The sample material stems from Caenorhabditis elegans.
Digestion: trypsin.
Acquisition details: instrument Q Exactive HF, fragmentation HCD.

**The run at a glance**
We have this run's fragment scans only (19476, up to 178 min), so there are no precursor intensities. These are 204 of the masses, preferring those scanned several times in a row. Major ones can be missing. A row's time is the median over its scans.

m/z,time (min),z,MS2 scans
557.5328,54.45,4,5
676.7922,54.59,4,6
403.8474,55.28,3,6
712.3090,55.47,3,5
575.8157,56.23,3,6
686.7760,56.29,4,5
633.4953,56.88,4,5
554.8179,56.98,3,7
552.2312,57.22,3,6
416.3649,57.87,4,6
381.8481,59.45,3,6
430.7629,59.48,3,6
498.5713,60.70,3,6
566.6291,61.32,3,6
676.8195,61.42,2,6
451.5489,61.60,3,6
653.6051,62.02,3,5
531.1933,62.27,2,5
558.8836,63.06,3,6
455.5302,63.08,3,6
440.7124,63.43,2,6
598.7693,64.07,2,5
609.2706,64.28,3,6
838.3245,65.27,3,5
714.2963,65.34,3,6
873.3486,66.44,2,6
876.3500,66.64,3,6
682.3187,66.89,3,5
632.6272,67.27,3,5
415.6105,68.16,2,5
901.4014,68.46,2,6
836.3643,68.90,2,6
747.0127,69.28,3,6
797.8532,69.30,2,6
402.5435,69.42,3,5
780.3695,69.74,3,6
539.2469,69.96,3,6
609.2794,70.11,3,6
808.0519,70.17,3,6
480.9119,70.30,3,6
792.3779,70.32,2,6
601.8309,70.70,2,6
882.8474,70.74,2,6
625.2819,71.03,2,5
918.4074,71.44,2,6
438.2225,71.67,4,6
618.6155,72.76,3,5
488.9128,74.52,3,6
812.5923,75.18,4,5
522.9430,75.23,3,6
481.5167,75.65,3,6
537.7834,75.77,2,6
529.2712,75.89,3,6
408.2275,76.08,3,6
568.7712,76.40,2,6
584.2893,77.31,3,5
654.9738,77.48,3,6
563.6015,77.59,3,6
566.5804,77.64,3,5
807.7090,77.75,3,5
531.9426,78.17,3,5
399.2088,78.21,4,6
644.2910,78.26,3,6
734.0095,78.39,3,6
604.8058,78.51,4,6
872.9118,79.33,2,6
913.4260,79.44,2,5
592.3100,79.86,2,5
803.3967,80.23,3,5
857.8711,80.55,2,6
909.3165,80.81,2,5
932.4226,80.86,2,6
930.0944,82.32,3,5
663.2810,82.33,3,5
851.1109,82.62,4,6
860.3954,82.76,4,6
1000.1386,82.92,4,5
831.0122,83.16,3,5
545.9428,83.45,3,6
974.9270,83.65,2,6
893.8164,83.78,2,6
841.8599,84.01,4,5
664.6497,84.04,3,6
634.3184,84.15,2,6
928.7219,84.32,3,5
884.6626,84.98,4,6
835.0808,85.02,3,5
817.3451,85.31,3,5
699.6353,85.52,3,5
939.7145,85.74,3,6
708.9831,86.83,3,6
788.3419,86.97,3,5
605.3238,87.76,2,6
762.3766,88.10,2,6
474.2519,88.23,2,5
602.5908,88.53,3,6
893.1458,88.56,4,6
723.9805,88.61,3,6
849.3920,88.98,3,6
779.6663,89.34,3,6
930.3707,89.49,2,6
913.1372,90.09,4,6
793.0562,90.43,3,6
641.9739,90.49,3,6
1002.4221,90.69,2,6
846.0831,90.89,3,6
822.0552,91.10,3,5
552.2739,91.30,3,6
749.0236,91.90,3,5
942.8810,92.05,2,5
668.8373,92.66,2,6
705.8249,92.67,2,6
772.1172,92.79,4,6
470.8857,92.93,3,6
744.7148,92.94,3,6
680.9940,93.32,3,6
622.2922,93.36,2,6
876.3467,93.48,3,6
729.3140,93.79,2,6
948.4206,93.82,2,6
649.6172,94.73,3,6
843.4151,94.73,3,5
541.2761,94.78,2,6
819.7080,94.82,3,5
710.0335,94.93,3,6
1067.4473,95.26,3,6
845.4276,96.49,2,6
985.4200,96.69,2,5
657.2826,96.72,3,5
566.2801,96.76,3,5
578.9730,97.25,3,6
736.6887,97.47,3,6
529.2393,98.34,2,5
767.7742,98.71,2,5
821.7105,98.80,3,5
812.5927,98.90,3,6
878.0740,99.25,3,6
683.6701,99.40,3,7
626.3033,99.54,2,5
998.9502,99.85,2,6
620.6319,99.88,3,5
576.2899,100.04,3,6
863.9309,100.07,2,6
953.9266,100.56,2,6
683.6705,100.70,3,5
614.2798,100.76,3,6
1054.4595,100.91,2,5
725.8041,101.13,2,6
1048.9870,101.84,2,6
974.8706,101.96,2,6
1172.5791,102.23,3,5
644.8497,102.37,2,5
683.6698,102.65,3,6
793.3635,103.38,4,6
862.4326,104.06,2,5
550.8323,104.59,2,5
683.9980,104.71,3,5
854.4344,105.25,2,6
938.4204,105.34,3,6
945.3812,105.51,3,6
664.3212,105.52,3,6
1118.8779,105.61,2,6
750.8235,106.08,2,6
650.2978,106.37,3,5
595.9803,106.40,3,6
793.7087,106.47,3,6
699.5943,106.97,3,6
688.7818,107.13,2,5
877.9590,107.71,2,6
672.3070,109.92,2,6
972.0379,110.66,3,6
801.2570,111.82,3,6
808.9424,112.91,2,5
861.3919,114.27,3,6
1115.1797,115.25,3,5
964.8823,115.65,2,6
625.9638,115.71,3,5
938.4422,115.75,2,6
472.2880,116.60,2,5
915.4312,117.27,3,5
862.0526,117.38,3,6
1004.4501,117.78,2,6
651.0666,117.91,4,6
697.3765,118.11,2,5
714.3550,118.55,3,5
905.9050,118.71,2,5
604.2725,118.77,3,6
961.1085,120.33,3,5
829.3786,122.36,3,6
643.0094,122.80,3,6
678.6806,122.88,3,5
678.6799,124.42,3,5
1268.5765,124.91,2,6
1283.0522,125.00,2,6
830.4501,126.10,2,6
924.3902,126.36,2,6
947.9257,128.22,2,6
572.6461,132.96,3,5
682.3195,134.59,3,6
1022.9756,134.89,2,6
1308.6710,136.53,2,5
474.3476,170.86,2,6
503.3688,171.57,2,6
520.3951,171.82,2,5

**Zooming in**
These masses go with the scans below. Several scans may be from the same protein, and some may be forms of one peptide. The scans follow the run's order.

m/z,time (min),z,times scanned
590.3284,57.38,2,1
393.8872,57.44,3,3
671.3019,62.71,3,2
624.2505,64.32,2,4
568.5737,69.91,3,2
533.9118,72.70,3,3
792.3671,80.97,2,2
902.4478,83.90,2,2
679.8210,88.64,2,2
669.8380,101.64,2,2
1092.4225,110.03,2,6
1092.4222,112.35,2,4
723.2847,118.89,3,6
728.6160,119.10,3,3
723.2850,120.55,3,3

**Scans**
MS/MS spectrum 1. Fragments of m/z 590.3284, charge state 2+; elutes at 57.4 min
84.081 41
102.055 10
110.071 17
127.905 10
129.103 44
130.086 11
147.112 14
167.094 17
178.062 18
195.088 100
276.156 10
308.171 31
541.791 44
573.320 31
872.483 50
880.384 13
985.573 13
Putative IDs:
  GHLGKNPSLEK | very high, 99%
Fragment matches:
147.112,y1
276.156,y2
573.320,y5
872.483,y8
985.573,y9
195.088,b2
308.171,b3
129.103,y1-H2O
130.086,y1-NH3
167.094,a2
84.081,Imm-K-NH3
102.055,Imm-E
110.071,Imm-H

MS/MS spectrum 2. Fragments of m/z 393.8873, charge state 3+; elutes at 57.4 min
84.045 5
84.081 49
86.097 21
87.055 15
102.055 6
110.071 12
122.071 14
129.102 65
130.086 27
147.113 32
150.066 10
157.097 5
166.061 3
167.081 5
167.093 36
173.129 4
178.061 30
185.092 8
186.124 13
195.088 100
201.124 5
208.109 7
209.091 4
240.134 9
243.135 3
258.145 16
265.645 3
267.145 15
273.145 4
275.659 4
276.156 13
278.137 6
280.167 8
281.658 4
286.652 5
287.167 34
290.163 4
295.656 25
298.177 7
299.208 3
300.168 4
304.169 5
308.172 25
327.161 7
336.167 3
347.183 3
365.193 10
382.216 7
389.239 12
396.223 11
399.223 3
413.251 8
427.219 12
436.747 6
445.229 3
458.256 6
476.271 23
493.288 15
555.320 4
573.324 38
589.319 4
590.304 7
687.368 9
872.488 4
The same neutral mass as scan 1, at another charge and at about the same time. Shared peaks include scan 1's b2, b3, y1, y2, y5 and y8.
Putative IDs:
  GHLGKNPSLEK | very high, 99%
Fragment matches:
147.113,y1
276.156,y2
389.239,y3
476.271,y4
573.324,y5
287.167,y5^2
687.368,y6
872.488,y8
436.747,y8^2
195.088,b2
308.172,b3
365.193,b4
493.288,b5
304.169,b6^2
129.102,y1-H2O
130.086,y1-NH3
258.145,y2-H2O
458.256,y4-H2O
555.320,y5-H2O
290.163,b3-H2O
347.183,b4-H2O
589.319,b6-H2O
590.304,b6-NH3
295.656,b6-NH3^2
167.093,a2
157.097,PS-CO internal
167.081,PS-H2O internal
173.129,SL-CO internal
185.092,PS internal
186.124,GK internal
201.124,SL internal
243.135,LE internal
280.167,PSL-H2O internal
298.177,PSL internal
299.208,LGK internal
300.168,GKN internal
413.251,LGKN internal
427.219,PSLE internal
84.045,Imm-E-H2O
84.081,Imm-K-NH3
86.097,Imm-L/I
87.055,Imm-N
102.055,Imm-E
110.071,Imm-H

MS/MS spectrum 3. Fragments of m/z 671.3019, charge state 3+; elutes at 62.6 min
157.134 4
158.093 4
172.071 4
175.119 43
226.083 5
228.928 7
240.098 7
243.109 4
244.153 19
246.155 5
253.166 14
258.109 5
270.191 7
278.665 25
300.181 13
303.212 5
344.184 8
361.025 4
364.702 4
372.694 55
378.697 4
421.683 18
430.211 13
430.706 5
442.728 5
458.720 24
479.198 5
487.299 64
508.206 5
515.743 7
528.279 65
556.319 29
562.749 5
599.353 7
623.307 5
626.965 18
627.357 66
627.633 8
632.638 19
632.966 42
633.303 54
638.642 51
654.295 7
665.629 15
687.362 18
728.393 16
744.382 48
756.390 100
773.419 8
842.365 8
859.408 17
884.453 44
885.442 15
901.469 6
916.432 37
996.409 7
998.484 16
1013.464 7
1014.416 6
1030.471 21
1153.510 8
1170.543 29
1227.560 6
Putative IDs:
  LREEVEQNGDGMS[Phospho]PSKR | very high, 99%
Fragment matches:
175.119,y1
303.212,y2
487.299,y4
244.153,y4^2
654.295,y5
842.365,y7
421.683,y7^2
479.198,y8^2
1014.416,y9
270.191,b2
528.279,b4
627.357,b5
756.390,b6
378.697,b6^2
884.453,b7
442.728,b7^2
998.484,b8
1170.543,b10
1227.560,b11
158.093,y1-NH3
556.319,y5-H3PO4
278.665,y5-H3PO4^2
687.362,y6-H3PO4
344.184,y6-H3PO4^2
744.382,y7-H3PO4
372.694,y7-H3PO4^2
859.408,y8-H3PO4
430.211,y8-H3PO4^2
916.432,y9-H3PO4
996.409,y9-H2O
458.720,y9-H3PO4^2
1030.471,y10-H3PO4
515.743,y10-H3PO4^2
253.166,b2-NH3
1153.510,b10-NH3
599.353,a5
728.393,a6
638.642,precursor-H3PO4^3
665.629,precursor-NH3^3
172.071,NG internal
240.098,EQ-H2O internal
243.109,QN internal
258.109,EQ internal

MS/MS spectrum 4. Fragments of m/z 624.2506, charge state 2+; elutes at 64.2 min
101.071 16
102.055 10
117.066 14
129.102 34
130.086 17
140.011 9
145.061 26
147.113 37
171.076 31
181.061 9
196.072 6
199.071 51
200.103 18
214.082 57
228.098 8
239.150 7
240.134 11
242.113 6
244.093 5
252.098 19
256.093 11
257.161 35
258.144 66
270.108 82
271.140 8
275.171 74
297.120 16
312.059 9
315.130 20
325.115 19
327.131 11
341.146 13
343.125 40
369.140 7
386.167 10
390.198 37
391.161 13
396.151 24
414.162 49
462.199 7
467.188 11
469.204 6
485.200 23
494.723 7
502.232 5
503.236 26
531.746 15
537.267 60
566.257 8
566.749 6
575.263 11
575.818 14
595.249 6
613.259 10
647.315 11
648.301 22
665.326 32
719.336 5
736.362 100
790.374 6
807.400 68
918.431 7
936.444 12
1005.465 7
Putative IDs:
  SGS[Phospho]EAAQFDQK | very high, 99%
Fragment matches:
147.113,y1
275.171,y2
390.198,y3
537.267,y4
665.326,y5
736.362,y6
807.400,y7
936.444,y8
145.061,b2
312.059,b3
129.102,y1-H2O
130.086,y1-NH3
257.161,y2-H2O
258.144,y2-NH3
647.315,y5-H2O
648.301,y5-NH3
719.336,y6-NH3
790.374,y7-NH3
918.431,y8-H2O
1005.465,y9-H3PO4
503.236,y9-H3PO4^2
531.746,y10-H3PO4^2
214.082,b3-H3PO4
343.125,b4-H3PO4
414.162,b5-H3PO4
485.200,b6-H3PO4
613.259,b7-H3PO4
117.066,a2
575.263,precursor-H3PO4^2
200.103,AQ internal
244.093,DQ internal
271.140,AAQ internal
391.161,QFD internal
462.199,AQFD internal
101.071,Imm-Q
102.055,Imm-E

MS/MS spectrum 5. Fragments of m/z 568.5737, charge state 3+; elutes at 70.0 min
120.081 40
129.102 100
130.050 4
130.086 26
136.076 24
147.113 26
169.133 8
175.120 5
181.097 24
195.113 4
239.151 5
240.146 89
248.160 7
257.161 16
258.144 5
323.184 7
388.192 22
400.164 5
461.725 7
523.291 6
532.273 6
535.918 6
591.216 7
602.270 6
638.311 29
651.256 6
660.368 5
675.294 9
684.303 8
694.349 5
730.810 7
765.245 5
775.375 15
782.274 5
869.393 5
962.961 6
Putative IDs:
  KQS[Phospho]ENDFHDFQTK | very high, 99%
Fragment matches:
147.113,y1
248.160,y2
523.291,y4
638.311,y5
775.375,y6
388.192,y6^2
461.725,y7^2
257.161,b2
782.274,b6
591.216,b9^2
129.102,y1-H2O
130.086,y1-NH3
675.294,y11-H3PO4^2
239.151,b2-H2O
120.081,b2-H2O^2
765.245,b6-NH3
535.918,precursor-H3PO4^3
400.164,DFH internal

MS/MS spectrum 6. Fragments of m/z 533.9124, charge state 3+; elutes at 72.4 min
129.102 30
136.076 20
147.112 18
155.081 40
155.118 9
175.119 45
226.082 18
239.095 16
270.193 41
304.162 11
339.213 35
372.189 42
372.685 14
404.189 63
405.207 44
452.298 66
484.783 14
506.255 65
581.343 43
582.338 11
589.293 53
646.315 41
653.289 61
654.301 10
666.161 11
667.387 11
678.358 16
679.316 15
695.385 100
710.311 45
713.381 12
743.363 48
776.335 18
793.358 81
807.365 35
Putative IDs:
  RLS[Phospho]IENPGM[Oxidation]TTER | very high, 99%
Fragment matches:
175.119,y1
304.162,y2
405.207,y3
506.255,y4
653.289,y5
710.311,y6
807.365,y7
404.189,y7^2
270.193,b2
679.316,b5
793.358,b6
589.293,y5-CH4SO
646.315,y6-CH4SO
743.363,y7-CH4SO
372.189,y7-CH4SO^2
339.213,b3-H3PO4
452.298,b4-H3PO4
581.343,b5-H3PO4
695.385,b6-H3PO4
776.335,b6-NH3
155.081,PG internal

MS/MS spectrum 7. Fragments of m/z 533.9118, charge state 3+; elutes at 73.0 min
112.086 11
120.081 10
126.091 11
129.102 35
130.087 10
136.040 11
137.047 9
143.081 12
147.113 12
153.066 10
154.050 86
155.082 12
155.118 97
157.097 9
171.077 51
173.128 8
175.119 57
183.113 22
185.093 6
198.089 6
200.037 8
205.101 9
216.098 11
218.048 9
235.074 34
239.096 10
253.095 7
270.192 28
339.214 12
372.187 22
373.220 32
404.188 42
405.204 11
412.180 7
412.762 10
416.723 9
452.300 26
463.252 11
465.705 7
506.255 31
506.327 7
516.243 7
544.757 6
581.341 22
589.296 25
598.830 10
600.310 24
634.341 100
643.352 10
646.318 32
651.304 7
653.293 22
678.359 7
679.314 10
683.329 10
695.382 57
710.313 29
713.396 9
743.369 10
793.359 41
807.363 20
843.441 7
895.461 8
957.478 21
Same precursor as scan 6. Shared peaks include scan 6's b6, y1, y3, y4, y5, y6, y7 and y7^2.
Putative IDs:
  RLS[Phospho]IENPGM[Oxidation]TTER | very high, 99%
Fragment matches:
175.119,y1
405.204,y3
506.255,y4
653.293,y5
710.313,y6
807.363,y7
404.188,y7^2
270.192,b2
679.314,b5
793.359,b6
589.296,y5-CH4SO
646.318,y6-CH4SO
743.369,y7-CH4SO
372.187,y7-CH4SO^2
339.214,b3-H3PO4
452.300,b4-H3PO4
581.341,b5-H3PO4
695.382,b6-H3PO4
465.705,b8-NH3^2
112.086,Imm-R-NH3

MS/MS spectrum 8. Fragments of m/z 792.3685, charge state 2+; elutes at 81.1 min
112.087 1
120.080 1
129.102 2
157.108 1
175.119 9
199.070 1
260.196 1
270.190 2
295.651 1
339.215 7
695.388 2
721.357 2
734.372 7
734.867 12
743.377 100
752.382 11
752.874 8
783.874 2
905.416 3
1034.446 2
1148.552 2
Putative IDs:
  RLS[Phospho]IENPGMTTER | very high, 99%
Fragment matches:
175.119,y1
905.416,y8
1034.446,y9
270.190,b2
157.108,y1-H2O
339.215,b3-H3PO4
695.388,b6-H3PO4
743.377,precursor-H3PO4^2
112.087,Imm-R-NH3

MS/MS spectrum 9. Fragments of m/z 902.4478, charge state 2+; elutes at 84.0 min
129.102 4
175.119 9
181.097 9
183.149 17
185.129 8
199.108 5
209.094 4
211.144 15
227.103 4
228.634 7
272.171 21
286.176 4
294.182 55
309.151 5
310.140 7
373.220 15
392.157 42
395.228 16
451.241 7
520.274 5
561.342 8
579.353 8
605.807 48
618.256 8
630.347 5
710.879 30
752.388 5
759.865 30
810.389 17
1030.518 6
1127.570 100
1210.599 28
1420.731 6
Putative IDs:
  LATPLT[Phospho]PEPSSGTVTPR | very high, 99%
Fragment matches:
175.119,y1
272.171,y2
373.220,y3
451.241,y9^2
1030.518,y10
1127.570,y11
759.865,y14^2
810.389,y15^2
185.129,b2
286.176,b3
1210.599,y12-H3PO4
605.807,y12-H3PO4^2
710.879,y14-H3PO4^2
579.353,b6-H3PO4
181.097,TP-H2O internal
183.149,PL-CO internal
199.108,TP internal
209.094,PE-H2O internal
211.144,PL internal
227.103,PE internal
392.157,PLT[Phospho] internal
618.256,PLT[Phospho]PE internal

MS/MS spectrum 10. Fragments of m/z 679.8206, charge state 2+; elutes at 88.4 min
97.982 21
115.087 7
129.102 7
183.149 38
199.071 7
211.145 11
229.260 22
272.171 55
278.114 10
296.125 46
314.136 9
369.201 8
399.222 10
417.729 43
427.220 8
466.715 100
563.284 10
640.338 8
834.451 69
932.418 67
Putative IDs:
  ESPLPPEIGS[Phospho]PR | high, 90%
Fragment matches:
272.171,y2
932.418,y8
466.715,y8^2
314.136,b3
427.220,b4
640.338,y6-H3PO4
369.201,y7-H3PO4^2
834.451,y8-H3PO4
417.729,y8-H3PO4^2
199.071,b2-H2O
296.125,b3-H2O
399.222,a4
183.149,PL-CO internal
211.145,PL internal

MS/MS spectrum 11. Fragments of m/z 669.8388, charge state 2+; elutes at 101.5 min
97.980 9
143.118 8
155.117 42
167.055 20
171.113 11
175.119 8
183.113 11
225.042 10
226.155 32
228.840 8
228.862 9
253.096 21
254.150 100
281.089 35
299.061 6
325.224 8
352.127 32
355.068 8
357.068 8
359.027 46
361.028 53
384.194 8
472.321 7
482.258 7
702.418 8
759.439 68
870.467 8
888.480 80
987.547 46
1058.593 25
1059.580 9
Putative IDs:
  S[Phospho]IAVEGTEIALR | very high, 99%
Fragment matches:
175.119,y1
472.321,y4
702.418,y6
759.439,y7
888.480,y8
987.547,y9
1058.593,y10
281.089,b2
352.127,b3
870.467,y8-H2O
183.113,b2-H3PO4
254.150,b3-H3PO4
482.258,b5-H3PO4
253.096,a2
143.118,AV-CO internal
171.113,AV internal

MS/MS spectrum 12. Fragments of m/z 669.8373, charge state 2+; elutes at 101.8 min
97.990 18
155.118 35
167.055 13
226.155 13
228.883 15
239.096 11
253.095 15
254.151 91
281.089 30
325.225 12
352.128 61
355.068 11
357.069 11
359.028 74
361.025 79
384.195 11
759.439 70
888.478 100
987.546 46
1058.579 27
Same precursor as scan 11 and at about the same time. Recurring here: that scan's b2, b3, y7, y8, y9 and y10.
Putative IDs:
  S[Phospho]IAVEGTEIALR | high, 90%
Fragment matches:
759.439,y7
888.478,y8
987.546,y9
1058.579,y10
281.089,b2
352.128,b3
254.151,b3-H3PO4
253.095,a2

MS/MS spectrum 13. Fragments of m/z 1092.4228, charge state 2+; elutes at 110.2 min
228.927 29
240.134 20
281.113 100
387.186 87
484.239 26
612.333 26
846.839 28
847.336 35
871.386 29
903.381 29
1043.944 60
Putative IDs:
  KEEPKEES[Phospho]DDDM[Oxidation]GFGLFD | high, 90%
Fragment matches:
281.113,y2
387.186,b3
484.239,b4
612.333,b5
240.134,b2-H2O
846.839,b15-H3PO4^2
903.381,b16-H3PO4^2
847.336,b15-H3PO4^2 isotope

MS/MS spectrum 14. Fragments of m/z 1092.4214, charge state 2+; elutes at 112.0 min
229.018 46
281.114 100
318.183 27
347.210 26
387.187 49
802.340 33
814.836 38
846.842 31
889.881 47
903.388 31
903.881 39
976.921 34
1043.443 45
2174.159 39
Putative IDs:
  KEEPKEES[Phospho]DDDM[Oxidation]GFGLFD | high, 90%
Fragment matches:
281.114,y2
802.340,y7
387.187,b3
846.842,b15-H3PO4^2
903.388,b16-H3PO4^2
976.921,b17-H3PO4^2
1043.443,precursor-H3PO4^2
318.183,FGL internal

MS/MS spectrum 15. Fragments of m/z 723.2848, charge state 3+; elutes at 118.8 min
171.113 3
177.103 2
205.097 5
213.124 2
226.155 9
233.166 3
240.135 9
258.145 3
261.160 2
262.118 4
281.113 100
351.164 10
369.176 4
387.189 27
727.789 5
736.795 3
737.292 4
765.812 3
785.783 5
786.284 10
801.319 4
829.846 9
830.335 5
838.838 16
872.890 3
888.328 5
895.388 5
Putative IDs:
  KEEPKEES[Phospho]DDDMGFGLFD | high, 90%
Fragment matches:
281.113,y2
258.145,b2
387.189,b3
785.783,b13^2
240.135,b2-H2O
369.176,b3-H2O
736.795,b13-H3PO4^2
838.838,b15-H3PO4^2
895.388,b16-H3PO4^2
171.113,GL internal
177.103,GF-CO internal
205.097,GF internal
226.155,PK internal
233.166,LF-CO internal
261.160,LF internal
262.118,GFG internal
737.292,b13-H3PO4^2 isotope

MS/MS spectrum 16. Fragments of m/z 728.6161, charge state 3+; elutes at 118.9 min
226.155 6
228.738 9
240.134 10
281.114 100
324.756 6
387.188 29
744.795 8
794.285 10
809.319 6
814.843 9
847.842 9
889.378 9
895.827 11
Putative IDs:
  KEEPKEES[Phospho]DDDM[Oxidation]GFGLFD | low, 60%
  none of these | low, 40%
Fragment matches:
281.114,y2
387.188,b3
895.827,b15^2
240.134,b2-H2O
744.795,b13-H3PO4^2
226.155,PK internal

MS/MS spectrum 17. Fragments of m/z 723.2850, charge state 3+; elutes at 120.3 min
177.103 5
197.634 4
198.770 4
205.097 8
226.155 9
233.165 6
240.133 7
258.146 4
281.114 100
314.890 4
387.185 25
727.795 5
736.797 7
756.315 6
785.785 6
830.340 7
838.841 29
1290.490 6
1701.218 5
The same precursor as scan 15, but 2 min later. Shared peaks include scan 15's b2, b3, b13^2 and y2.
Putative IDs:
  KEEPKEES[Phospho]DDDMGFGLFD | high, 90%
Fragment matches:
281.114,y2
258.146,b2
387.185,b3
785.785,b13^2
240.133,b2-H2O
736.797,b13-H3PO4^2
838.841,b15-H3PO4^2
177.103,GF-CO internal
205.097,GF internal
226.155,PK internal

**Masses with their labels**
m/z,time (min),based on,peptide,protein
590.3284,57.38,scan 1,GHLGKNPSLEK,rplp-0
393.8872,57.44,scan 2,GHLGKNPSLEK,rplp-0
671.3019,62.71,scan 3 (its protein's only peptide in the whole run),LREEVEQNGDGMS[Phospho]PSKR,WD_REPEATS_REGION domain-containing protein (Q9XUU8) (rests on one peptide)
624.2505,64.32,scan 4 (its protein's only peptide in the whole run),SGS[Phospho]EAAQFDQK,mlc-1 (or a close relative) (rests on one peptide)
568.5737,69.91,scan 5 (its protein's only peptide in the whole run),KQS[Phospho]ENDFHDFQTK,tgs-1 (rests on one peptide)
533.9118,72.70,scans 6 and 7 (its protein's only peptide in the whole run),RLS[Phospho]IENPGM[Oxidation]TTER,zipt-15 (rests on one peptide)
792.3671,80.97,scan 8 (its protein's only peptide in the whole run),RLS[Phospho]IENPGMTTER,zipt-15 (rests on one peptide)
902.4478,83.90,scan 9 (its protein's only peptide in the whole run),LATPLT[Phospho]PEPSSGTVTPR,Phosphorylase b kinase regulatory subunit (H2L0I6) (rests on one peptide)
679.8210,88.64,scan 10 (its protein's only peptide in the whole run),ESPLPPEIGS[Phospho]PR,epg-5 (rests on one peptide)
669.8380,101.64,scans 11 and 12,S[Phospho]IAVEGTEIALR,dkf-2
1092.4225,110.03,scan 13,KEEPKEES[Phospho]DDDM[Oxidation]GFGLFD,rplp-0 (or a close relative)
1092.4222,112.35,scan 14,KEEPKEES[Phospho]DDDM[Oxidation]GFGLFD,rplp-0 (or a close relative)
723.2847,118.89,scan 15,KEEPKEES[Phospho]DDDMGFGLFD,rplp-0 (or a close relative)
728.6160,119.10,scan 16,KEEPKEES[Phospho]DDDM[Oxidation]GFGLFD (uncertain),"rplp-0 (or a close relative), if the peptide is right"
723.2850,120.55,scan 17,KEEPKEES[Phospho]DDDMGFGLFD,rplp-0 (or a close relative)

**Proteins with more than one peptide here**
- Scans 1, 2, 13, 14, 15 and 17: 2 peptides of Large ribosomal subunit protein uL10 (rplp-0, Q93572). These scans cover residues 67-77 and 295-312 of its 312 residues. 1 of the peptides could also come from a close relative. Scan 16 may belong here too.